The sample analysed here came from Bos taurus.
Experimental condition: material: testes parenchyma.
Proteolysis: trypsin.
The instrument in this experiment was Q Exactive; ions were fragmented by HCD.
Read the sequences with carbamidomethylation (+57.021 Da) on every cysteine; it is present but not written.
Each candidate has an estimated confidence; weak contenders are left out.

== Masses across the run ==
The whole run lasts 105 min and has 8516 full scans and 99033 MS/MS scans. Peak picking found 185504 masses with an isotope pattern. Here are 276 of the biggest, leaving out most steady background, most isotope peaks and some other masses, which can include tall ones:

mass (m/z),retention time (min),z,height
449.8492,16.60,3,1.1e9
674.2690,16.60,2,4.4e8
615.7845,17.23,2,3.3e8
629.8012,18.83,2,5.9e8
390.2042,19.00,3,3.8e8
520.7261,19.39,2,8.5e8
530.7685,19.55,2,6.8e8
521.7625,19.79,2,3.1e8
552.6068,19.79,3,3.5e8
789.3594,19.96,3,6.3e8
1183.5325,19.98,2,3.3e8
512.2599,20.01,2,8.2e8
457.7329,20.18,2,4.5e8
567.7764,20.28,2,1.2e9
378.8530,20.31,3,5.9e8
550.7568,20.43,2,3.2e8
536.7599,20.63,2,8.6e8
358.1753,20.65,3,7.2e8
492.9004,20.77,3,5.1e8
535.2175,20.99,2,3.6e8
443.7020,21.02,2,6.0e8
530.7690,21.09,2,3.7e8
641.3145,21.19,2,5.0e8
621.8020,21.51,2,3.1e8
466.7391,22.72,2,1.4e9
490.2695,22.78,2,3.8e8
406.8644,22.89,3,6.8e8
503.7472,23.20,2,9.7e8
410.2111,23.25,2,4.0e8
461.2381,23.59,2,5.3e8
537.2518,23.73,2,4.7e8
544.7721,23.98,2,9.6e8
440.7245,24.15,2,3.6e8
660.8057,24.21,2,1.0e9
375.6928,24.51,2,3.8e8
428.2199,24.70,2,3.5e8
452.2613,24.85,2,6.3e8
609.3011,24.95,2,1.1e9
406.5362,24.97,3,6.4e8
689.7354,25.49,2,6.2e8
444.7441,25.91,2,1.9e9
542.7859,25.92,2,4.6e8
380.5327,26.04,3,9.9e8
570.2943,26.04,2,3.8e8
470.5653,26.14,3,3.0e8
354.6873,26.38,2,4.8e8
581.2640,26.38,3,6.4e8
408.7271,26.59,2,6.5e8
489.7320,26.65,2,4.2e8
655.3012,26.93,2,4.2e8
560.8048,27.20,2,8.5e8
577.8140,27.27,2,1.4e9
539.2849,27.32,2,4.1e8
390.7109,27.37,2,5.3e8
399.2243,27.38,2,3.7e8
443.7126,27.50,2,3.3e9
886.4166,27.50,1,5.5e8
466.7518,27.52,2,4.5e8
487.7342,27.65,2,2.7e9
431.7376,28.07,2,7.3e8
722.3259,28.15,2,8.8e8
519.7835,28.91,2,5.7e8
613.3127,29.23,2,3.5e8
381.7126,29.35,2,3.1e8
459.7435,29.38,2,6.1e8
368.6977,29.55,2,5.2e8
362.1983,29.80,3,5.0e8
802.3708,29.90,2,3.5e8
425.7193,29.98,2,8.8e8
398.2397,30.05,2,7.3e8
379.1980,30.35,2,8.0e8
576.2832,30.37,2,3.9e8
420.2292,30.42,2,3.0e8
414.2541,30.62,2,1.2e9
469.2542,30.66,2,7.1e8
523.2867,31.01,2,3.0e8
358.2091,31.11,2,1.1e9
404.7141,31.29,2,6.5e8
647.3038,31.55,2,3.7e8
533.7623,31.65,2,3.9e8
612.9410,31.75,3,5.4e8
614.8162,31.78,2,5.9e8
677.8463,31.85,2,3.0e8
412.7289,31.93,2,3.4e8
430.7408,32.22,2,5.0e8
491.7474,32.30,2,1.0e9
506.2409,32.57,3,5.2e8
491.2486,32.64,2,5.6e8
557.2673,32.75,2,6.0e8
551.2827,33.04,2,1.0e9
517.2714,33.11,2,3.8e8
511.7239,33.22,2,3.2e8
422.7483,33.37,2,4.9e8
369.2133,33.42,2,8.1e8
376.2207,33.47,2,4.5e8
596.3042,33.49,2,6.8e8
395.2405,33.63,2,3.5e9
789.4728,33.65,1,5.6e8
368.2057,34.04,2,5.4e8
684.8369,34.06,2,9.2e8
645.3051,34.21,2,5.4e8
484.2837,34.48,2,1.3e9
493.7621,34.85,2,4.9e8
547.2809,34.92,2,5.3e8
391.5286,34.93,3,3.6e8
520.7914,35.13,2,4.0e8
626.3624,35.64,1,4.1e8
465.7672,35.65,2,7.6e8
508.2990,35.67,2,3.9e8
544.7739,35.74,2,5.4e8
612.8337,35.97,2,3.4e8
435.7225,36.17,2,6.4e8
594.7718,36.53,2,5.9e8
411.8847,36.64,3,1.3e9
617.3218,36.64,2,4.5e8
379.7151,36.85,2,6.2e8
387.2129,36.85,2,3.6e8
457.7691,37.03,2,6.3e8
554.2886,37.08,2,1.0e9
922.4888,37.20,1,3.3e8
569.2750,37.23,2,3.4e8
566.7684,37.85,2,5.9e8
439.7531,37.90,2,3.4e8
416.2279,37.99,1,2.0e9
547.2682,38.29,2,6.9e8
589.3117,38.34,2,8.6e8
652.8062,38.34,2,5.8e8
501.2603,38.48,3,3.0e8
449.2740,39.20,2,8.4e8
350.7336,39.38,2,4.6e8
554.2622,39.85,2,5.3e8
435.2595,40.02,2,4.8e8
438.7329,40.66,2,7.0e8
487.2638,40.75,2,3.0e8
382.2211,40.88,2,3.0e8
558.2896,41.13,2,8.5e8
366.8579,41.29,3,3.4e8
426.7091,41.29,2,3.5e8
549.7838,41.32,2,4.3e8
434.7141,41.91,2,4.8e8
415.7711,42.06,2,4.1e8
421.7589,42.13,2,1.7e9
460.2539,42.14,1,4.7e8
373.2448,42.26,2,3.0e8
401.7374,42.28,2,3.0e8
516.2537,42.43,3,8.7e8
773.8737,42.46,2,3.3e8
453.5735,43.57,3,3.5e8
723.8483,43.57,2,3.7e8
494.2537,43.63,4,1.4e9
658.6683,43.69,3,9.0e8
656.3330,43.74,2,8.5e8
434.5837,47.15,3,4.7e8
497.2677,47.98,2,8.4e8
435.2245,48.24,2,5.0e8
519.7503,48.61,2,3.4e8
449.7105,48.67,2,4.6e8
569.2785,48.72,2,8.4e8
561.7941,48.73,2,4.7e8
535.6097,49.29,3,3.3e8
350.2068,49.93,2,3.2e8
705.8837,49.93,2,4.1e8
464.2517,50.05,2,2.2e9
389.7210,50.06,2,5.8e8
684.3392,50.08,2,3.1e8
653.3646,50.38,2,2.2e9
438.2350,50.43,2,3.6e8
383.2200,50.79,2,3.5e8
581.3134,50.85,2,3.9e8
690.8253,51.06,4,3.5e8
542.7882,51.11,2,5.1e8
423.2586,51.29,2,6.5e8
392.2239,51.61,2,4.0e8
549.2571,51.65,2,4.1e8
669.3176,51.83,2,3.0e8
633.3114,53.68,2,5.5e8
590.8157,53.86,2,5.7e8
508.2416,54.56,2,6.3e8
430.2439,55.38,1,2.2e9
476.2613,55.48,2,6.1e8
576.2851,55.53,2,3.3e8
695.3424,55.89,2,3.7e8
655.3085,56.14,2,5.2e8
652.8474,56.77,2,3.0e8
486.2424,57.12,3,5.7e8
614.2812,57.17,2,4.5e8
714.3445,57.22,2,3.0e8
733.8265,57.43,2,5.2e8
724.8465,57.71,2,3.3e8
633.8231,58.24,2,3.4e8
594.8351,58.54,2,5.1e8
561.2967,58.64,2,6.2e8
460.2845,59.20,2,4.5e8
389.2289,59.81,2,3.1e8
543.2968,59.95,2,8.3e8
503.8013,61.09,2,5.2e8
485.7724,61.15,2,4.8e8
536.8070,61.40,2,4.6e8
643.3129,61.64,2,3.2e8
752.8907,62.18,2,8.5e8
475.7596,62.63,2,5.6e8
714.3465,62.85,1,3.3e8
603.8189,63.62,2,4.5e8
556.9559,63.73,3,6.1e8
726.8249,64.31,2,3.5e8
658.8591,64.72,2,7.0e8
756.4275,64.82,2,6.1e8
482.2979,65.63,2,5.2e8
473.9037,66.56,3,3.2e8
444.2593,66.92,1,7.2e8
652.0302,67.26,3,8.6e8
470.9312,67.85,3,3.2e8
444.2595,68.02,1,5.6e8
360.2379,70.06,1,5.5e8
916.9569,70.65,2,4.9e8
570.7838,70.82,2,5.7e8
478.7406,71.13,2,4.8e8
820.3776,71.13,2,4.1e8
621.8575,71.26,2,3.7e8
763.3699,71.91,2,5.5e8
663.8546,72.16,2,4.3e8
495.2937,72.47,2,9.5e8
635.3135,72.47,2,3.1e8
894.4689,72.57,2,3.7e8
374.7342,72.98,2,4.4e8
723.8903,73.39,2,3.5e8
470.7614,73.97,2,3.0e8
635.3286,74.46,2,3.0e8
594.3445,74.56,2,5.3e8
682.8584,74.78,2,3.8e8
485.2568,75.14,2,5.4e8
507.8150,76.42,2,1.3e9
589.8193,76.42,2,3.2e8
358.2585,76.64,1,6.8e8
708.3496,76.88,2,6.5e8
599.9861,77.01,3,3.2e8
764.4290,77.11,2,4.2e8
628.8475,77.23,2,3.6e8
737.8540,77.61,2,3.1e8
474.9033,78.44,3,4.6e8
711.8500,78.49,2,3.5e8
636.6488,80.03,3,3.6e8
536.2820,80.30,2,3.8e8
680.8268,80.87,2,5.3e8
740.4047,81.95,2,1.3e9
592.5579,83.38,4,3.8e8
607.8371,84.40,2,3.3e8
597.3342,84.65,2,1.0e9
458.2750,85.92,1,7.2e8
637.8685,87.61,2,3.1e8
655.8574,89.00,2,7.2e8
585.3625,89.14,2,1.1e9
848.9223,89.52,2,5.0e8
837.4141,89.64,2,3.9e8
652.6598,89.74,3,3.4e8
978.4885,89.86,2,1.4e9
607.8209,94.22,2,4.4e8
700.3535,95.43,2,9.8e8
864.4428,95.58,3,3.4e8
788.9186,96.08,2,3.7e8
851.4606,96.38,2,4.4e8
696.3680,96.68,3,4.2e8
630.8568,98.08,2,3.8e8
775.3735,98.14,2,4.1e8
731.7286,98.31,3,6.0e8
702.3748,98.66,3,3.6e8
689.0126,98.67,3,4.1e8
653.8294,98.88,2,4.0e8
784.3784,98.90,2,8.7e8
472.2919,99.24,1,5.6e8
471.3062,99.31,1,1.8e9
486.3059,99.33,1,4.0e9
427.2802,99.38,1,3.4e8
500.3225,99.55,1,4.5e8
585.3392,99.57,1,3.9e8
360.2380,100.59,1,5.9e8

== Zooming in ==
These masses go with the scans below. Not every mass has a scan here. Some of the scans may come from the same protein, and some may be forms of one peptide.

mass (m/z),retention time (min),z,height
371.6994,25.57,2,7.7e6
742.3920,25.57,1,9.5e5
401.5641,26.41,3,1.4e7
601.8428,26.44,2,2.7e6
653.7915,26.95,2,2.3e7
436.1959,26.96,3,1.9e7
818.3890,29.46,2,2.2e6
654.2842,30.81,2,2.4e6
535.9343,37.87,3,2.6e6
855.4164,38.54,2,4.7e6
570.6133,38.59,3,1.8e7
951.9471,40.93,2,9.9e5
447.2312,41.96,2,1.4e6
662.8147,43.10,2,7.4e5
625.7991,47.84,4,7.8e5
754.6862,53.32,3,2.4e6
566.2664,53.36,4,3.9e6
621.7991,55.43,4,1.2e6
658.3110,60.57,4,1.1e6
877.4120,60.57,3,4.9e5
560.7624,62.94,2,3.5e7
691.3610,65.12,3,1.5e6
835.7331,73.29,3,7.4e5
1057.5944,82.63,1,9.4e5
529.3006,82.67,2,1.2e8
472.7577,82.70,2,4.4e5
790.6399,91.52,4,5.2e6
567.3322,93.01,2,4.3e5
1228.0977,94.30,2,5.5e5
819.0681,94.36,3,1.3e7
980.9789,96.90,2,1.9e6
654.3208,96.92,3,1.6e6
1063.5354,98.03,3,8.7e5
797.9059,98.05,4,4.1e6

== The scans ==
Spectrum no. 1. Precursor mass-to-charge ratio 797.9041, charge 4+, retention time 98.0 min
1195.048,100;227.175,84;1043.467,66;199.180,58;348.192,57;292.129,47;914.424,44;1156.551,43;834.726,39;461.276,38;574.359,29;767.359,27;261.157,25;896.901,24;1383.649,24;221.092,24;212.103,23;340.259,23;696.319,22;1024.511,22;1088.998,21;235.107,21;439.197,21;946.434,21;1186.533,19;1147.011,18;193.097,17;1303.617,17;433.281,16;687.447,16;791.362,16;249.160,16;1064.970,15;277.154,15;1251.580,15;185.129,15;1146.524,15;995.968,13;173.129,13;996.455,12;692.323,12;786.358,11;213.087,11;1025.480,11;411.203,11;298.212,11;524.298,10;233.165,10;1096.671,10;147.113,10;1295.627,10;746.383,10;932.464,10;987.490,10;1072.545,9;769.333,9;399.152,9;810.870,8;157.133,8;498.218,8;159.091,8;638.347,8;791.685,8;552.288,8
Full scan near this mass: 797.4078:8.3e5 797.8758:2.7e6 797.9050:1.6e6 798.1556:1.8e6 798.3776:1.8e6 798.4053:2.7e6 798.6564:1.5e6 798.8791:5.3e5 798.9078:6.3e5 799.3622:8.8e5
Best match: LLIYAILPDGEVVGDSARYEVEHCLDNK, secure
Annotated peaks:
  147.113 y1
  261.157 y2
  786.358 y6
  767.359 y12 2+
  810.870 y13 2+
  896.901 y15 2+
  946.434 y16 2+
  995.968 y17 2+
  1088.998 y19 2+
  1146.524 y20 2+
  1195.048 y21 2+
  1251.580 y22 2+
  834.726 y22 3+
  227.175 b2
  340.259 b3
  574.359 b5
  687.447 b6
  769.333 y6-NH3
  996.455 y8-H2O
  1186.533 y21-NH3 2+
  199.180 a2
  157.133 internal-AI-CO
  185.129 internal-AI
  213.087 internal-PD
  235.107 internal-YA
  249.160 internal-IY-CO
  277.154 internal-IY
  298.212 internal-AIL
  348.192 internal-IYA
  399.152 internal-PDGE
  461.276 internal-LIYA
  498.218 internal-PDGEV
Another precursor seems to contribute: GYAFIEFASFEDAK (2+), giving b2 221.092, b3 292.129, b4 439.197, y6 696.319, y8 914.424, y9 1043.467, y10 1156.551, y11 1303.617

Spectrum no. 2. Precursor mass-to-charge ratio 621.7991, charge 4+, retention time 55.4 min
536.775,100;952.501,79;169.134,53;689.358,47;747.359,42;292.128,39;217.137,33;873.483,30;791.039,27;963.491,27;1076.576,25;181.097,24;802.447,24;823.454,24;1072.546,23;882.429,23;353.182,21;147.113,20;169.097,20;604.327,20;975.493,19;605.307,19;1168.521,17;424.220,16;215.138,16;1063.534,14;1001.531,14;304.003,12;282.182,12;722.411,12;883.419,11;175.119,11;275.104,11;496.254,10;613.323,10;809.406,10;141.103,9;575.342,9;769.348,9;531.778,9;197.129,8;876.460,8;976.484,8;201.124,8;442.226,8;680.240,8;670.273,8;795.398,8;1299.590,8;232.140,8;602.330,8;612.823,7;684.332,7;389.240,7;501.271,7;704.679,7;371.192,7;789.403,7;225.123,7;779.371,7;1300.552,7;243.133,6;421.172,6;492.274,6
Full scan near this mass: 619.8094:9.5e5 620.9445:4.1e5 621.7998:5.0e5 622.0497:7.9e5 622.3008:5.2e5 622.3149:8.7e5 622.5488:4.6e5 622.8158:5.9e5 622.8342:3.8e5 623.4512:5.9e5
Best match: LMENMRNDIASHPPVEGSYAPR, probable
Annotated peaks:
  175.119 y1
  779.371 y7
  975.493 y9
  1072.546 y10
  536.775 y10 2+
  605.307 y11 2+
  684.332 y13 2+
  747.359 y20 3+
  791.039 y21 3+
  217.137 a2
Another precursor seems to contribute: YQETFSVIEK (2+), giving y1 147.113, b2 292.128, y3 389.240, b3 421.172, y5 575.342, y6 722.411, y7 823.454, y8 952.501

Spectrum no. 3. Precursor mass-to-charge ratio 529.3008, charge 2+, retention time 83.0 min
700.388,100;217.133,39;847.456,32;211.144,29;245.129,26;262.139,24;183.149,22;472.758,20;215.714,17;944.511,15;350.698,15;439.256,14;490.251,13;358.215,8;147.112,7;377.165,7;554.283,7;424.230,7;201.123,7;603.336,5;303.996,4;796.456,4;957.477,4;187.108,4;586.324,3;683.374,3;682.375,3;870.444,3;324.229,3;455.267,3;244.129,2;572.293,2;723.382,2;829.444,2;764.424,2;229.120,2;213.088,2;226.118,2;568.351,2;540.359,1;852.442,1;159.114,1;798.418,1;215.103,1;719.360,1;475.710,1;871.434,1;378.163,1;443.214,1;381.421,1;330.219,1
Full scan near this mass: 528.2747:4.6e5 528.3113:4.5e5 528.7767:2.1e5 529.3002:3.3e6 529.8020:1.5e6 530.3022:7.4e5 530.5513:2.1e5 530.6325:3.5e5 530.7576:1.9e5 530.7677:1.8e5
Best match: LPFPIIDDK, secure
Annotated peaks:
  147.112 y1
  262.139 y2
  377.165 y3
  490.251 y4
  603.336 y5
  700.388 y6
  350.698 y6 2+
  847.456 y7
  424.230 y7 2+
  944.511 y8
  472.758 y8 2+
  211.144 b2
  358.215 b3
  455.267 b4
  568.351 b5
  796.456 b7
  244.129 y2-H2O
  682.375 y6-H2O
  829.444 y7-H2O
  183.149 a2
  330.219 a3
  201.123 internal-ID-CO
  217.133 internal-PF-CO
  229.120 internal-ID
  245.129 internal-PF
  324.229 internal-PII
  439.256 internal-PIID
  554.283 internal-PIIDD
  683.374 internal-PFPIID

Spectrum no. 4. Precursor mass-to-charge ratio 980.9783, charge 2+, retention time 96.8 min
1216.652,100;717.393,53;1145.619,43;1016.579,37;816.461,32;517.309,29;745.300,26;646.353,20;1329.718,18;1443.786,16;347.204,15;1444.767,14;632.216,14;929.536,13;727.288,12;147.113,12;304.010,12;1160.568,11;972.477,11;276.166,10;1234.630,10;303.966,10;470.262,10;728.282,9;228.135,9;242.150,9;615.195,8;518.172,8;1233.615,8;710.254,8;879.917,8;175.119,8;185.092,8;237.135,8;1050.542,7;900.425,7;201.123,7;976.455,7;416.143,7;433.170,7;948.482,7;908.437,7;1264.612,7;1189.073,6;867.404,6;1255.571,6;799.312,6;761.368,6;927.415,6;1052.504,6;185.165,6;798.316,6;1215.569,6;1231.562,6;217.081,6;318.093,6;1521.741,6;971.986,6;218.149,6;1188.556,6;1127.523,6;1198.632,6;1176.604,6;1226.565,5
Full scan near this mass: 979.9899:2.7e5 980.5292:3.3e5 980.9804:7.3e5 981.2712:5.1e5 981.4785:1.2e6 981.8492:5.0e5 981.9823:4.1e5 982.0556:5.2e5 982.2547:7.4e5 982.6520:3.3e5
Best match: DTN(deam)GENIAESLVAEGLATR, probable
Annotated peaks:
  175.119 y1
  276.166 y2
  347.204 y3
  517.309 y5
  646.353 y6
  717.393 y7
  816.461 y8
  929.536 y9
  1016.579 y10
  1145.619 y11
  1216.652 y12
  1443.786 y14
  217.081 b2
  518.172 b5
  632.216 b6
  745.300 b7
  1198.632 y12-H2O
  615.195 b6-NH3
  727.288 b7-H2O
  728.282 b7-NH3
  798.316 b8-H2O
  799.312 b8-NH3
  1226.565 b12-H2O
  972.477 precursor-NH3 2+
  201.123 internal-SL
  228.135 internal-NI
  242.150 internal-GLA
  416.143 internal-N(deam)GEN

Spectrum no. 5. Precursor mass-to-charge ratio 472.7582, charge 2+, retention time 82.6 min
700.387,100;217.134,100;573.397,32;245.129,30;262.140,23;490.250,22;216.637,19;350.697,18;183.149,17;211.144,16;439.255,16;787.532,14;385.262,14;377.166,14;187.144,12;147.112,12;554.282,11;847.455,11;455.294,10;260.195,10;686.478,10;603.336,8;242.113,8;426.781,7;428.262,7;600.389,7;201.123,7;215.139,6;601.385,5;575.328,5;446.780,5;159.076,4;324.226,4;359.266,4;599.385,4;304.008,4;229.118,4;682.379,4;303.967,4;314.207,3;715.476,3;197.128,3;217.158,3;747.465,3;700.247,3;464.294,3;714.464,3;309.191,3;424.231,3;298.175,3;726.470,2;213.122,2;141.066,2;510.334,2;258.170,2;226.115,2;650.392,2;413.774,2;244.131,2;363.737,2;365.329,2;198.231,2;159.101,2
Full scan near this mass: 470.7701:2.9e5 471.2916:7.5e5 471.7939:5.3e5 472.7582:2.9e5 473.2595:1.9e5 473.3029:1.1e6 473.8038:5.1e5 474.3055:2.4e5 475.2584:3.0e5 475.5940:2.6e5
Compared with scan 3, the neutral mass is about 113.09 Da lighter. Shared peaks include scan 3's y2, y3, y4, y5, y6, y6 2+, y7 and y7 2+. Moved by the same mass: scan 3's b3 to 245.129 (b2 here).
Best match: PFPIIDDK, secure
Annotated peaks:
  147.112 y1
  262.140 y2
  377.166 y3
  490.250 y4
  603.336 y5
  700.387 y6
  350.697 y6 2+
  847.455 y7
  424.231 y7 2+
  245.129 b2
  244.131 y2-H2O
  682.379 y6-H2O
  217.134 a2
  183.149 internal-PI-CO
  201.123 internal-ID-CO
  211.144 internal-PI
  229.118 internal-ID
  324.226 internal-PII
  439.255 internal-PIID
  554.282 internal-PIIDD

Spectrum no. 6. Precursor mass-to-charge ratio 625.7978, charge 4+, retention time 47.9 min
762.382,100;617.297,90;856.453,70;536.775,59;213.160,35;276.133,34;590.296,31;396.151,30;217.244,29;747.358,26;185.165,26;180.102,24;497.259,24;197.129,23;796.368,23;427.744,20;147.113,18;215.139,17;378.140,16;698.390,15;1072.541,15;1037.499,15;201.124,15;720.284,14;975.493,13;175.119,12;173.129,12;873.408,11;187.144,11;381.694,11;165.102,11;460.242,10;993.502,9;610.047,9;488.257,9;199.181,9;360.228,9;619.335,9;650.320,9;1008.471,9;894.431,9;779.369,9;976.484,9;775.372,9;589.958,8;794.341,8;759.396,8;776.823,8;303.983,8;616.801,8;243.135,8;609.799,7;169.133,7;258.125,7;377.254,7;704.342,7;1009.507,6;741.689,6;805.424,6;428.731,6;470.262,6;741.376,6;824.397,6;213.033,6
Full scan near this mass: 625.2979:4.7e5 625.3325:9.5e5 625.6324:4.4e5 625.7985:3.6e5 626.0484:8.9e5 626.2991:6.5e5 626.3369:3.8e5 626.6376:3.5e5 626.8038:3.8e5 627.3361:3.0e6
Compared with scan 2, this peptide measures about 15.99 Da heavier. Recurring here: that scan's y1, y7, y9, y10 and y10 2+. Shifted by that mass, divided by the ion's charge: that scan's y21 3+ to 796.368.
Best match: LMENM(ox)RNDIASHPPVEGSYAPR, uncertain; LM(ox)ENMRNDIASHPPVEGSYAPR, uncertain
Localization is not certain.
Annotated peaks (first sequence):
  175.119 y1
  650.320 y6
  779.369 y7
  975.493 y9
  1072.541 y10
  536.775 y10 2+
  796.368 y21 3+
  609.799 precursor-CH4SO 4+
  610.047 precursor-CH4SO 4+ isotope

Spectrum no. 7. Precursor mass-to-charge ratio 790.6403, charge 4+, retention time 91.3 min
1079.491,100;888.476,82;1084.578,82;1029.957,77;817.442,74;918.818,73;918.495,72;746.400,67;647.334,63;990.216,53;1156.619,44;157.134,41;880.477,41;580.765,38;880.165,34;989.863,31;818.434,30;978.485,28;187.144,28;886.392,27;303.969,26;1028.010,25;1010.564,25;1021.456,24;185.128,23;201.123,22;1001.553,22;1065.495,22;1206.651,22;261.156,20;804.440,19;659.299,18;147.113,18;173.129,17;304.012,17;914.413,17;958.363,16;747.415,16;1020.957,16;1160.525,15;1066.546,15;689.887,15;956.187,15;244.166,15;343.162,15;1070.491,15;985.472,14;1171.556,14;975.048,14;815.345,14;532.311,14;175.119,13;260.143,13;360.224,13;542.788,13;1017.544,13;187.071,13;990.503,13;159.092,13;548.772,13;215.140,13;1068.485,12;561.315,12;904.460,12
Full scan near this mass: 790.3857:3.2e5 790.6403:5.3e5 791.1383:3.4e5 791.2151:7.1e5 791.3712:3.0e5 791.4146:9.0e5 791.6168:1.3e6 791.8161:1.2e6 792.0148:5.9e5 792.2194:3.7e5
Best match: none found

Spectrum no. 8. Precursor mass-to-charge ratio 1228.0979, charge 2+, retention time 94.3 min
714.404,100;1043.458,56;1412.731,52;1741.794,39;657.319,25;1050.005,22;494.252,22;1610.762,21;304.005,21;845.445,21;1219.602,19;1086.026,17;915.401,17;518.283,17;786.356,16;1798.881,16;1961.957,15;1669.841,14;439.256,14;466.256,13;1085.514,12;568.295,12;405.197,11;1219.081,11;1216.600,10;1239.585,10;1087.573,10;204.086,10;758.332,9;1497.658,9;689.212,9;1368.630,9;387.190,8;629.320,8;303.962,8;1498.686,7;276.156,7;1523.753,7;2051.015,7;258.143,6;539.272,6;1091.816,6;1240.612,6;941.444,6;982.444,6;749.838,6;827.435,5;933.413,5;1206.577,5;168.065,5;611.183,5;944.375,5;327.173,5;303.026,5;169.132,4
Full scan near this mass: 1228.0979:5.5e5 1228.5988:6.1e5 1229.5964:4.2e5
Best match: VWAHYEEQPVEELMPVLEEK, secure
Annotated peaks:
  276.156 y2
  405.197 y3
  518.283 y4
  714.404 y6
  845.445 y7
  1087.573 y9
  1216.600 y10
  1412.731 y12
  1669.841 y14
  1798.881 y15
  1961.957 y16
  1050.005 y17 2+
  1085.514 y18 2+
  494.252 b4
  657.319 b5
  786.356 b6
  915.401 b7
  1043.458 b8
  1239.585 b10
  1368.630 b11
  1497.658 b12
  1610.762 b13
  1741.794 b14
  2051.015 b17
  258.143 y2-H2O
  387.190 y3-H2O
  827.435 y7-H2O
  1523.753 y13-NH3
  466.256 a4
  629.320 a5
  1219.081 precursor-H2O 2+
  1219.602 precursor-NH3 2+
  439.256 internal-PVLE
  568.295 internal-PVEEL

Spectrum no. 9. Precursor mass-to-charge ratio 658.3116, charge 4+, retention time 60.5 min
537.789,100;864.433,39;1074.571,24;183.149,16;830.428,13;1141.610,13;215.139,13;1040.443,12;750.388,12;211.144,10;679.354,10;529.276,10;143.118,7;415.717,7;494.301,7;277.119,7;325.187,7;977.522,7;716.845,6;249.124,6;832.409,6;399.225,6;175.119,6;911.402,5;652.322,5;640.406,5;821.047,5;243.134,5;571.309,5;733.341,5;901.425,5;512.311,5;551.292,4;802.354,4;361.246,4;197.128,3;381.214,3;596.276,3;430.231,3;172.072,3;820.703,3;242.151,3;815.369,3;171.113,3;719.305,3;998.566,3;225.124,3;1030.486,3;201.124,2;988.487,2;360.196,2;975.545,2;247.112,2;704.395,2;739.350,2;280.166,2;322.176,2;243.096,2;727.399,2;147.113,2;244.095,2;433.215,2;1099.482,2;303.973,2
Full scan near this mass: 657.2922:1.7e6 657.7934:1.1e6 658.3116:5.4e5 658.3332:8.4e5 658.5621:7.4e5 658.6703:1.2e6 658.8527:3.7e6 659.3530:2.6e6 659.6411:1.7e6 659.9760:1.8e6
Best match: GIDSEGHAANFVETEQIVHYNGSR, probable
Annotated peaks:
  175.119 y1
  433.215 y4
  596.276 y5
  733.341 y6
  832.409 y7
  652.322 y11 2+
  716.845 y12 2+
  820.703 y22 3+
  171.113 b2
  1099.482 b11
  815.369 y7-NH3
  143.118 a2
Another precursor seems to contribute: ELPINAQNYVR (2+), giving b2 243.134, y4 551.292, y5 679.354, y6 750.388, y7 864.433, y8 977.522, y9 1074.571

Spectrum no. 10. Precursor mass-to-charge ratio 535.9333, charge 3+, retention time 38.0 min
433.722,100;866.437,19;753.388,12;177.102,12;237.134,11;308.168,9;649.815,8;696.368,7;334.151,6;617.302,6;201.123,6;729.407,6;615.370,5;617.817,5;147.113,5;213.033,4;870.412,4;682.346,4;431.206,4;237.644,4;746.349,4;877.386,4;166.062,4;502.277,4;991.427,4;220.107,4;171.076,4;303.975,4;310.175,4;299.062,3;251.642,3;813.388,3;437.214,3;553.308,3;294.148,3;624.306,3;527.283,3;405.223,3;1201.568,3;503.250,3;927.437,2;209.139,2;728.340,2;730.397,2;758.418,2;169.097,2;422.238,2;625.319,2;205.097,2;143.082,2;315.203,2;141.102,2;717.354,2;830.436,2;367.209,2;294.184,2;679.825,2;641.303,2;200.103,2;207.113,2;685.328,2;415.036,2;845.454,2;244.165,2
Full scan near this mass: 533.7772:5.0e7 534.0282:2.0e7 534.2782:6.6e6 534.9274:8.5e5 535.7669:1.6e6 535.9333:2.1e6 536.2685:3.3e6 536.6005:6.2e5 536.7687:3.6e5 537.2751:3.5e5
Best match: VHAPPINMESVHM(ox)K, secure
Annotated peaks:
  147.113 y1
  294.148 y2
  431.206 y3
  617.302 y5
  746.349 y6
  877.386 y7
  991.427 y8
  1201.568 y10
  649.815 y11 2+
  685.328 y12 2+
  237.134 b2
  308.168 b3
  405.223 b4
  502.277 b5
  251.642 b5 2+
  729.407 b7
  367.209 y3-CH4SO
  553.308 y5-CH4SO
  682.346 y6-CH4SO
  728.340 y6-H2O
  813.388 y7-CH4SO
  927.437 y8-CH4SO
  617.817 y11-CH4SO 2+
  641.303 y11-NH3 2+
  209.139 a2
  422.238 internal-PPIN

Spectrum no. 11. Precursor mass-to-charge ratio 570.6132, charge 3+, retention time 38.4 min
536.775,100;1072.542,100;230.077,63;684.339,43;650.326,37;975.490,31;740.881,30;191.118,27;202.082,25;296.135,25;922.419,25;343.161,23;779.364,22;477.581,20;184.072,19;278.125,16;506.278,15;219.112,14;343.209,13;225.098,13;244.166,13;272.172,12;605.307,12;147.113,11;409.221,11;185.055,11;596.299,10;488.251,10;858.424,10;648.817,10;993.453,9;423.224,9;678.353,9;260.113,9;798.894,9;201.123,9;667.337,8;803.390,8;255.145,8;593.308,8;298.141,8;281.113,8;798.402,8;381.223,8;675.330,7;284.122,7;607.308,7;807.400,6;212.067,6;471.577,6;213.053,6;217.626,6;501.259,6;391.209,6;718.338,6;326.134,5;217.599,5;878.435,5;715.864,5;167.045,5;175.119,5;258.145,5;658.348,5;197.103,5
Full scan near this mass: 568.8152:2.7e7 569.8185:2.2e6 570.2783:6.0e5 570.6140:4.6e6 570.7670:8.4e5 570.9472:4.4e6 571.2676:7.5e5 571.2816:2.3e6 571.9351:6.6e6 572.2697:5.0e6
Against scan 2, the neutral mass is about 774.35 Da lighter. Recurring here: that scan's y1, y7, y9, y10, y10 2+, y11 2+ and y13 2+.
Best match: NDIASHPPVEGSYAPR, secure
Annotated peaks:
  175.119 y1
  272.172 y2
  343.209 y3
  593.308 y5
  650.326 y6
  779.364 y7
  878.435 y8
  975.490 y9
  488.251 y9 2+
  1072.542 y10
  536.775 y10 2+
  605.307 y11 2+
  648.817 y12 2+
  684.339 y13 2+
  740.881 y14 2+
  230.077 b2
  343.161 b3
  255.145 y2-NH3
  596.299 y11-H2O 2+
  675.330 y13-H2O 2+
  212.067 b2-H2O
  213.053 b2-NH3
  326.134 b3-NH3
  202.082 a2
  197.103 internal-SH-CO
  225.098 internal-SH
  278.125 internal-ASH-H2O
  296.135 internal-ASH
  409.221 internal-IASH
  423.224 internal-PPVE
Another precursor seems to contribute: FADEAAM(ox)LEK (2+), giving y1 147.113, b2 219.112, y5 607.308, y6 678.353, y8 922.419, y9 993.453

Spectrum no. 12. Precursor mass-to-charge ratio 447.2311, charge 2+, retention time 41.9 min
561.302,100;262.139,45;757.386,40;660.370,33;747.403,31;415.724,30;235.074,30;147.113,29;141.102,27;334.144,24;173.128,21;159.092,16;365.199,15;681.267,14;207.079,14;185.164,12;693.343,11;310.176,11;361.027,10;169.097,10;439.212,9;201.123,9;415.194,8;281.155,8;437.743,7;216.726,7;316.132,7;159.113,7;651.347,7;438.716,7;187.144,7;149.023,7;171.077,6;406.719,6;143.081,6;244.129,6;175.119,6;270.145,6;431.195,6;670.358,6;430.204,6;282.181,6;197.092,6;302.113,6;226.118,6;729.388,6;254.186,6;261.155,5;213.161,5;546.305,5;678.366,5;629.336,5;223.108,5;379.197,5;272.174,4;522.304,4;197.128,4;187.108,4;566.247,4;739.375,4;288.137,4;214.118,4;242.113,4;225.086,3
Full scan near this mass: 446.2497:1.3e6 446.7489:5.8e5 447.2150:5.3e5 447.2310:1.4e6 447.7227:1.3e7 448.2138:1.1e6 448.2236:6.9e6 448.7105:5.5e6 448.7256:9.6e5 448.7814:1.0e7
Best match: SLM(ox)WVNK, probable
Annotated peaks:
  147.113 y1
  261.155 y2
  546.305 y4
  693.343 y5
  201.123 b2
  244.129 y2-NH3
  629.336 y5-CH4SO
  173.128 a2
  438.716 precursor-NH3 2+
  159.092 imm. W

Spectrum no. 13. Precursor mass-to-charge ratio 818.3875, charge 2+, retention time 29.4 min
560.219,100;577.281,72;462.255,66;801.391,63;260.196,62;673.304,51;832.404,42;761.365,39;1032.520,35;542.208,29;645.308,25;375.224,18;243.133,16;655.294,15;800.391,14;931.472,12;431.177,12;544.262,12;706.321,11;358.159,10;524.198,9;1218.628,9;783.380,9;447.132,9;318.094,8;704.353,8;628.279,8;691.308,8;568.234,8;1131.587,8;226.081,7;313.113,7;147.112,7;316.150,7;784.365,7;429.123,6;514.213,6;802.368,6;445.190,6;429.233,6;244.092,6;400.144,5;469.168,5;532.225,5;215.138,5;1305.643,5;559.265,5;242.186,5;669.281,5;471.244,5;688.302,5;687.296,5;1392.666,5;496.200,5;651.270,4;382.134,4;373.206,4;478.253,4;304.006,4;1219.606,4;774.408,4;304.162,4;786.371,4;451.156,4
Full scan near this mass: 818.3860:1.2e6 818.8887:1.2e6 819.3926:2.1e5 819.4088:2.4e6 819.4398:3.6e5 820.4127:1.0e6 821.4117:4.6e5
Best match: ENSSSVTVAGPETETK, secure
Annotated peaks:
  147.112 y1
  478.253 y4
  704.353 y6
  761.365 y7
  832.404 y8
  931.472 y9
  1032.520 y10
  1131.587 y11
  1218.628 y12
  1305.643 y13
  1392.666 y14
  244.092 b2
  226.081 b2-H2O
  313.113 b3-H2O
  400.144 b4-H2O
  687.296 b7-H2O
  786.371 b8-H2O

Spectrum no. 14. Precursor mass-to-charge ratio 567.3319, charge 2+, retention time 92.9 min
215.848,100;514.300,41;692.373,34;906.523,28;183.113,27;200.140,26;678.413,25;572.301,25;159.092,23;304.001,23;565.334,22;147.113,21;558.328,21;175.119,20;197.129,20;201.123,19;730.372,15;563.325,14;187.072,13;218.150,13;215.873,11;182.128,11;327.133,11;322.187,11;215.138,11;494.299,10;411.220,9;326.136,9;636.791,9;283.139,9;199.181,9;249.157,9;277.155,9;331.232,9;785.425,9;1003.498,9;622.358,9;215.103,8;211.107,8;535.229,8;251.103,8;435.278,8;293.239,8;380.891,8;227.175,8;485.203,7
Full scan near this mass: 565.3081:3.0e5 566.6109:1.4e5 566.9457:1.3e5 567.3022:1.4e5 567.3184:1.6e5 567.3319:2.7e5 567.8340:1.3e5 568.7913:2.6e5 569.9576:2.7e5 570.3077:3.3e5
Best match: QVDLLAYIAK, secure
Annotated peaks:
  147.113 y1
  218.150 y2
  331.232 y3
  494.299 y4
  565.334 y5
  678.413 y6
  906.523 y8
  201.123 y2-NH3
  211.107 b2-NH3
  326.136 b3-NH3
  622.358 b6-H2O
  785.425 b7-H2O
  200.140 a2
  558.328 precursor-H2O 2+

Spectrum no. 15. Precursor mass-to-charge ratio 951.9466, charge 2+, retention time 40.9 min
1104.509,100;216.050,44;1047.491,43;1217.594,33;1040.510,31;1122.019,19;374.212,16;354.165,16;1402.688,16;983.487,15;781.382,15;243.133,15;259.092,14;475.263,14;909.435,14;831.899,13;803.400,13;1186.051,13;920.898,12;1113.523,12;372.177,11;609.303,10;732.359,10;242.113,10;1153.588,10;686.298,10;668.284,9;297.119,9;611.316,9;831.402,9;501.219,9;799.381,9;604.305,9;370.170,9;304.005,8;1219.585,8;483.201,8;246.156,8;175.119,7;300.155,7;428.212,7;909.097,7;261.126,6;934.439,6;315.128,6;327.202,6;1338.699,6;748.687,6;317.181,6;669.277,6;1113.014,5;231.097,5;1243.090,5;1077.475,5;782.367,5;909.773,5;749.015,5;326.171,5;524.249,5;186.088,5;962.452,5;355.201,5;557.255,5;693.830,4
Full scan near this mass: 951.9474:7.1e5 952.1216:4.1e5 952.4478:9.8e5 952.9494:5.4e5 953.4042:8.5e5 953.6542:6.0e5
Best match: EELEGQLGPM(ox)AQETQAR, secure
Annotated peaks:
  175.119 y1
  246.156 y2
  374.212 y3
  475.263 y4
  604.305 y5
  732.359 y6
  803.400 y7
  1047.491 y9
  524.249 y9 2+
  1104.509 y10
  1217.594 y11
  609.303 y11 2+
  1402.688 y13
  259.092 b2
  372.177 b3
  501.219 b4
  686.298 b6
  799.381 b7
  983.487 y9-CH4SO
  1040.510 y10-CH4SO
  354.165 b3-H2O
  668.284 b6-H2O
  669.277 b6-NH3
  781.382 b7-H2O
  231.097 a2
  186.088 internal-GQ
  243.133 internal-EL
  297.119 internal-EGQ-H2O
  300.155 internal-LEG
  315.128 internal-EGQ
  428.212 internal-LEGQ

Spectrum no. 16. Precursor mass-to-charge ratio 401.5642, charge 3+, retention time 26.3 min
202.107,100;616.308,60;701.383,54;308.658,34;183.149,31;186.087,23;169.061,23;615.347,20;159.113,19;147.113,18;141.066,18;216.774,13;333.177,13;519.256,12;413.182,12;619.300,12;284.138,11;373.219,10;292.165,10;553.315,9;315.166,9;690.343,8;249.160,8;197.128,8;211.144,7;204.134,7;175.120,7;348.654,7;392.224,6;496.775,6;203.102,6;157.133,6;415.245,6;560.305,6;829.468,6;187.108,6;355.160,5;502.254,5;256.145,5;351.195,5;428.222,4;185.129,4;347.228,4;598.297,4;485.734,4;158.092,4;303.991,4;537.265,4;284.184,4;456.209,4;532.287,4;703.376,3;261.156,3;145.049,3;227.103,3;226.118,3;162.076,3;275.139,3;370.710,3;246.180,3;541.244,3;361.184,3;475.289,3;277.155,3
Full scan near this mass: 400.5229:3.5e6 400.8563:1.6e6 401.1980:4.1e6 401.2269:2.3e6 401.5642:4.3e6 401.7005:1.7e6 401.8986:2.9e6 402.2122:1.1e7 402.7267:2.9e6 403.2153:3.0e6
Best match: PIYKPEQTVK, secure
Annotated peaks:
  147.113 y1
  246.180 y2
  347.228 y3
  475.289 y4
  701.383 y6
  351.195 y6 2+
  829.468 y7
  415.245 y7 2+
  496.775 y8 2+
  553.315 y9 2+
  211.144 b2
  183.149 a2
  355.160 internal-PEQ
  456.209 internal-PEQT

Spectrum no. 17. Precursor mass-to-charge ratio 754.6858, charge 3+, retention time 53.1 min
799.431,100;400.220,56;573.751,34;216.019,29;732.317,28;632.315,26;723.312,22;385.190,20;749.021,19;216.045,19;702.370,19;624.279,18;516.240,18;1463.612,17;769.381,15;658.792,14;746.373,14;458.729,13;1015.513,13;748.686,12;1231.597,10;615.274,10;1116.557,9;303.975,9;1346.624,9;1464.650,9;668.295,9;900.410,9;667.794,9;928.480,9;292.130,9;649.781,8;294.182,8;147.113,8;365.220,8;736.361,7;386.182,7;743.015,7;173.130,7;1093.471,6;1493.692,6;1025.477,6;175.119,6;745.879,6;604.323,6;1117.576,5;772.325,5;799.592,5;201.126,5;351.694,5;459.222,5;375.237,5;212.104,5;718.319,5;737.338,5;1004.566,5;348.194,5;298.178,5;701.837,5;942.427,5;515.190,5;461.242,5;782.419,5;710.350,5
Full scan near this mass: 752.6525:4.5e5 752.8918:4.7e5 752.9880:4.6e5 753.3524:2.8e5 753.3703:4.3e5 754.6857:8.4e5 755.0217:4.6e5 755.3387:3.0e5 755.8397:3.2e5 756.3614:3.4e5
Best match: NRDFVHFDDTSEPPTETVR, secure
Annotated peaks:
  175.119 y1
  375.237 y3
  702.370 y6
  351.694 y6 2+
  799.431 y7
  400.220 y7 2+
  928.480 y8
  1015.513 y9
  1116.557 y10
  1231.597 y11
  1346.624 y12
  1493.692 y13
  386.182 b3
  632.315 b5
  769.381 b6
  385.190 b6 2+
  458.729 b7 2+
  516.240 b8 2+
  573.751 b9 2+
  624.279 b10 2+
  667.794 b11 2+
  1463.612 b12
  732.317 b12 2+
  782.419 y7-NH3
  615.274 b10-H2O 2+
  658.792 b11-H2O 2+
  723.312 b12-H2O 2+
  772.325 b13-NH3 2+
  604.323 a5
  748.686 precursor-H2O 3+
  749.021 precursor-NH3 3+
  173.130 internal-TV-CO
  201.126 internal-TV
  515.190 internal-HFDD
  668.295 b11 2+ isotope

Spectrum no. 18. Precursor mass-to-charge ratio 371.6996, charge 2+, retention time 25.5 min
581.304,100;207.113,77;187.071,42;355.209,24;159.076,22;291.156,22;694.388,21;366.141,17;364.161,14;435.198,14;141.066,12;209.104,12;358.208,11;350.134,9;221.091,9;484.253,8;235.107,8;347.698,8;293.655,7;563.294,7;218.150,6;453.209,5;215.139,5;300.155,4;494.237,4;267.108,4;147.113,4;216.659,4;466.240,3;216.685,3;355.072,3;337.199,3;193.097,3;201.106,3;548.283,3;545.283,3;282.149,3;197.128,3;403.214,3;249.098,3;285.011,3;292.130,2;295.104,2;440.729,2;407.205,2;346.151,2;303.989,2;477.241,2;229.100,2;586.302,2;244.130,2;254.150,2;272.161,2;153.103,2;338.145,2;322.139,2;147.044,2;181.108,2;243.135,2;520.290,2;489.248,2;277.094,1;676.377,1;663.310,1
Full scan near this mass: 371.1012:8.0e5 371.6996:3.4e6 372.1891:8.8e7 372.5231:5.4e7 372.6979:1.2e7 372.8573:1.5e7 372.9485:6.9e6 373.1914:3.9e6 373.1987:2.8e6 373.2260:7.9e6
Best match: GVPMPNK, probable
Annotated peaks:
  147.113 y1
  358.208 y3
  489.248 y4
  586.302 y5
  293.655 y5 2+
  254.150 b3
  244.130 y2-NH3

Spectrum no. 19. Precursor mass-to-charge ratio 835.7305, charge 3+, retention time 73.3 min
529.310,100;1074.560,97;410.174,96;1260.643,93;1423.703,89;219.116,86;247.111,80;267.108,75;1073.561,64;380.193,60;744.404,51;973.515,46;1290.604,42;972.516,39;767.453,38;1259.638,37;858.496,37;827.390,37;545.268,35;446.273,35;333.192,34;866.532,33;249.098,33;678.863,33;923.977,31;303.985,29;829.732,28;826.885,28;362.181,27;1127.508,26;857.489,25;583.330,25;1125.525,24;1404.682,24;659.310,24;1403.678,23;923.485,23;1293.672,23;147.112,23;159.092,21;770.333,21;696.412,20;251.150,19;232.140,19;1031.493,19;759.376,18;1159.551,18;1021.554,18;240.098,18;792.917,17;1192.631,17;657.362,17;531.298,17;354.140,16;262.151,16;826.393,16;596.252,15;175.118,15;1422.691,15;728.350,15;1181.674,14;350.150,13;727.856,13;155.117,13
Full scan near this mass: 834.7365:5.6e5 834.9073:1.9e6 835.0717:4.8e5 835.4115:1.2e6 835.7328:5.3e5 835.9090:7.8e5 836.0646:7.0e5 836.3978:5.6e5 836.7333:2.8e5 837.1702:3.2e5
Best match: QQN(deam)CQGGFSSTQDTVVALHALSR, outside chance; Q(deam)QNCQGGFSSTQDTVVALHALSR, outside chance; QQNCQ(deam)GGFSSTQDTVVALHALSR, outside chance; QQ(deam)NCQGGFSSTQDTVVALHALSR, outside chance
Localization is not certain.
Annotated peaks (first sequence):
  175.118 y1
  262.151 y2
  446.273 y4
  583.330 y5
  696.412 y6
  767.453 y7
  866.532 y8
  1181.674 y11
  792.917 y15 2+
  923.485 y18 2+
  240.098 b2-NH3
  354.140 b3-H2O
  829.732 precursor-H2O 3+

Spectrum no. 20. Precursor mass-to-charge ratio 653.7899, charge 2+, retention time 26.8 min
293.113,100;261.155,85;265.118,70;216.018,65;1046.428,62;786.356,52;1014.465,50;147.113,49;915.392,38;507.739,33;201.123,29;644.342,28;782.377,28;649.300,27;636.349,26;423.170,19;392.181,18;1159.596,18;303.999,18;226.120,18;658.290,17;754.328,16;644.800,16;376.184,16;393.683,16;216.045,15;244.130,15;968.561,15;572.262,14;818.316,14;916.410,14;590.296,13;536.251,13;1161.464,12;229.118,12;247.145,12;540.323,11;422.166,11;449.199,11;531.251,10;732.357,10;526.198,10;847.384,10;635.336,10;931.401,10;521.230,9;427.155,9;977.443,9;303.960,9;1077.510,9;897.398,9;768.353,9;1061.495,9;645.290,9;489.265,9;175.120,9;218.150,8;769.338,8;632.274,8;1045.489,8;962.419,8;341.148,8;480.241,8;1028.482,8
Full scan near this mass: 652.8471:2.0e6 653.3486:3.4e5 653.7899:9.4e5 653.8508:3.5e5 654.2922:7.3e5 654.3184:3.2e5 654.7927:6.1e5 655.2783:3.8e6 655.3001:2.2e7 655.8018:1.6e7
Compared with scan 1, the neutral mass is about 1882.02 Da lighter. Shared peaks include scan 1's y1, y2 and y6.
Best match: YEVEHCLDNK, secure
Annotated peaks:
  147.113 y1
  261.155 y2
  376.184 y3
  489.265 y4
  649.300 y5
  786.356 y6
  393.683 y6 2+
  915.392 y7
  1014.465 y8
  507.739 y8 2+
  572.262 y9 2+
  293.113 b2
  392.181 b3
  521.230 b4
  658.290 b5
  818.316 b6
  931.401 b7
  1046.428 b8
  244.130 y2-NH3
  632.274 y5-NH3
  768.353 y6-H2O
  769.338 y6-NH3
  897.398 y7-H2O
  449.199 y7-H2O 2+
  265.118 a2
  645.290 precursor-NH3 2+
  201.123 internal-EV-CO
  229.118 internal-EV

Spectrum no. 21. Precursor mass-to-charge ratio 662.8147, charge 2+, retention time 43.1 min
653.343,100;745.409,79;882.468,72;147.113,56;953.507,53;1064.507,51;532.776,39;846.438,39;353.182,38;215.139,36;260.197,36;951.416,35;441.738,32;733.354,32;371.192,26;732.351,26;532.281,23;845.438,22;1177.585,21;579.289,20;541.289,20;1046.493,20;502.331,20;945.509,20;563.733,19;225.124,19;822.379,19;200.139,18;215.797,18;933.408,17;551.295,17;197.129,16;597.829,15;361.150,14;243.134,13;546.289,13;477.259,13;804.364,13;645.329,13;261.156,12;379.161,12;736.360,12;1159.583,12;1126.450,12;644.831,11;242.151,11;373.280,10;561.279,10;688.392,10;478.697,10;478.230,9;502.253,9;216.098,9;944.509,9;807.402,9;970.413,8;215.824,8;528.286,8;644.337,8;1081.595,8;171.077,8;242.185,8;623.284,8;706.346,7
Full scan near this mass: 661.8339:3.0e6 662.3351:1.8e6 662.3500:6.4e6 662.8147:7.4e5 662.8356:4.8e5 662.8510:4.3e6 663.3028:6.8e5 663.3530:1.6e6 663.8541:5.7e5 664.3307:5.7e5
Best match: QLTEM(ox)GFPETR, uncertain
Annotated peaks:
  502.253 y4
  706.346 y6
  242.151 b2
  225.124 b2-NH3

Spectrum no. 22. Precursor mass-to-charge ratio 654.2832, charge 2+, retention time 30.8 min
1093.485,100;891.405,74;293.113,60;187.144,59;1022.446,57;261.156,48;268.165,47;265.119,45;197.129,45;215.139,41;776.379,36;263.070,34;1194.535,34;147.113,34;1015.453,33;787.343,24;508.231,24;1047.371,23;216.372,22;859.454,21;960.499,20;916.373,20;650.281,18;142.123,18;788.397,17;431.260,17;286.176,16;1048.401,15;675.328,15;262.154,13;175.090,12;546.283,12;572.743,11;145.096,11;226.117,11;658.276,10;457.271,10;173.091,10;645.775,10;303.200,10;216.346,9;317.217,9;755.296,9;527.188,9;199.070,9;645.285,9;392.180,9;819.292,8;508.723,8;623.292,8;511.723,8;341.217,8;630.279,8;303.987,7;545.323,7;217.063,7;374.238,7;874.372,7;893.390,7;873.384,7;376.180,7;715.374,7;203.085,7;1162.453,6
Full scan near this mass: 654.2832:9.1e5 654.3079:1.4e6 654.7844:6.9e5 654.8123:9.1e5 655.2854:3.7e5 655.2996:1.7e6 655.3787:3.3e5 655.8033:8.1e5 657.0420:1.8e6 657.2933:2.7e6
Best match: unidentified

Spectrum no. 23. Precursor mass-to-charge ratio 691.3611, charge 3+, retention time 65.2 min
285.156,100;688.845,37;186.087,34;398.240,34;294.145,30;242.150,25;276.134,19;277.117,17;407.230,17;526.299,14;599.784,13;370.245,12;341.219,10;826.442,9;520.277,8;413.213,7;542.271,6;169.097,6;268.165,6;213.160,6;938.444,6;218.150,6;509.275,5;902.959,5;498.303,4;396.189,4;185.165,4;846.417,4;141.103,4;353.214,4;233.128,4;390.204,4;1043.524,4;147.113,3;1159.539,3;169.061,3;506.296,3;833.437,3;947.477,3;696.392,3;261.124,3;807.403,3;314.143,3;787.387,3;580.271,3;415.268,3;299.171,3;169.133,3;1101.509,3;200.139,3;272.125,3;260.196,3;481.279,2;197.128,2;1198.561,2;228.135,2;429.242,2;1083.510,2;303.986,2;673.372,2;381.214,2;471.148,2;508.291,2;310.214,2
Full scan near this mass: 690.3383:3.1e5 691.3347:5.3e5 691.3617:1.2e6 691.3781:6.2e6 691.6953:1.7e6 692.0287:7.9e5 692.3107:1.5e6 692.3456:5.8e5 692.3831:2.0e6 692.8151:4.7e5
Best match: APVLSIDPPVHEGEQGIDAK, probable
Annotated peaks:
  147.113 y1
  218.150 y2
  1083.510 y10
  688.845 y13 2+
  846.417 y16 2+
  902.959 y17 2+
  169.097 b2
  268.165 b3
  696.392 b7
  200.139 y2-H2O
  141.103 a2

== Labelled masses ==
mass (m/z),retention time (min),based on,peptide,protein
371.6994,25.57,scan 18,GVPMPNK,A2M
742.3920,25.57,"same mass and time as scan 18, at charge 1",GVPMPNK,A2M
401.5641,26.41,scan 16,PIYKPEQTVK,A2M
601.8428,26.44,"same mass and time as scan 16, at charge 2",PIYKPEQTVK,A2M
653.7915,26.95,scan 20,YEVEHCLDNK,a variant or close relative of A2M
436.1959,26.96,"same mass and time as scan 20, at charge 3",YEVEHCLDNK,a variant or close relative of A2M
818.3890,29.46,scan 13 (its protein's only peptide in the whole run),ENSSSVTVAGPETETK,UMAD1 (rests on one peptide)
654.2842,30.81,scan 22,no label,-
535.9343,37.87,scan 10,VHAPPINMESVHM(ox)K,ARCN1
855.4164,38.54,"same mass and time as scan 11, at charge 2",NDIASHPPVEGSYAPR,SND1
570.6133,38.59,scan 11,NDIASHPPVEGSYAPR,SND1
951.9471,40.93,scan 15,EELEGQLGPM(ox)AQETQAR,APOE
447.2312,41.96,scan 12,SLM(ox)WVNK,CNRIP1
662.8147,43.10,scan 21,QLTEM(ox)GFPETR (uncertain),"UBAC1, if the peptide is right"
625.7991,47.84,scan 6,LMENM(ox)RNDIASHPPVEGSYAPR (site uncertain),SND1
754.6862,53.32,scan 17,NRDFVHFDDTSEPPTETVR,A2M
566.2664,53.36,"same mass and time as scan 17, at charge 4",NRDFVHFDDTSEPPTETVR,A2M
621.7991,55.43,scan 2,LMENMRNDIASHPPVEGSYAPR,SND1
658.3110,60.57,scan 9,GIDSEGHAANFVETEQIVHYNGSR,SACM1L
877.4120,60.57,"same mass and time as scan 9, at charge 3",GIDSEGHAANFVETEQIVHYNGSR,SACM1L
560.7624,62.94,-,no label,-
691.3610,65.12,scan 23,APVLSIDPPVHEGEQGIDAK,EDC3
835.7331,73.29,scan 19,QQN(deam)CQGGFSSTQDTVVALHALSR (site uncertain),A2M
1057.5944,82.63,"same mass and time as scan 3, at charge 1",LPFPIIDDK,PRDX6
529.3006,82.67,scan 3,LPFPIIDDK,PRDX6
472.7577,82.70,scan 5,PFPIIDDK,PRDX6
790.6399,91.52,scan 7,no label,-
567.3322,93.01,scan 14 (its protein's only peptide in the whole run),QVDLLAYIAK,UEVLD (rests on one peptide)
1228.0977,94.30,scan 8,VWAHYEEQPVEELMPVLEEK,SND1
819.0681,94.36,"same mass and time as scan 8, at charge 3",VWAHYEEQPVEELMPVLEEK,SND1
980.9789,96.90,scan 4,DTN(deam)GENIAESLVAEGLATR,SND1
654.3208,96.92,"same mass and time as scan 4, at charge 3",DTN(deam)GENIAESLVAEGLATR,SND1
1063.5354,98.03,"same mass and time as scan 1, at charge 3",LLIYAILPDGEVVGDSARYEVEHCLDNK,a variant or close relative of A2M
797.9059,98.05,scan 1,LLIYAILPDGEVVGDSARYEVEHCLDNK,a variant or close relative of A2M

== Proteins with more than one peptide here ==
- Scans 1, 16, 17, 18, 19 and 20: 6 peptides of Alpha-2-macroglobulin (A2M, Q7SIH1) or of its close relatives.
- Scans 2, 4, 6, 8 and 11: 4 peptides of Staphylococcal nuclease domain-containing protein 1 (SND1, Q863B3). These scans cover residues 117-135, 657-676 and 710-731 of its 910 residues.
- Scans 3 and 5: 2 peptides of Peroxiredoxin-6 (PRDX6, O77834). These scans cover residues 98-106 of its 224 residues.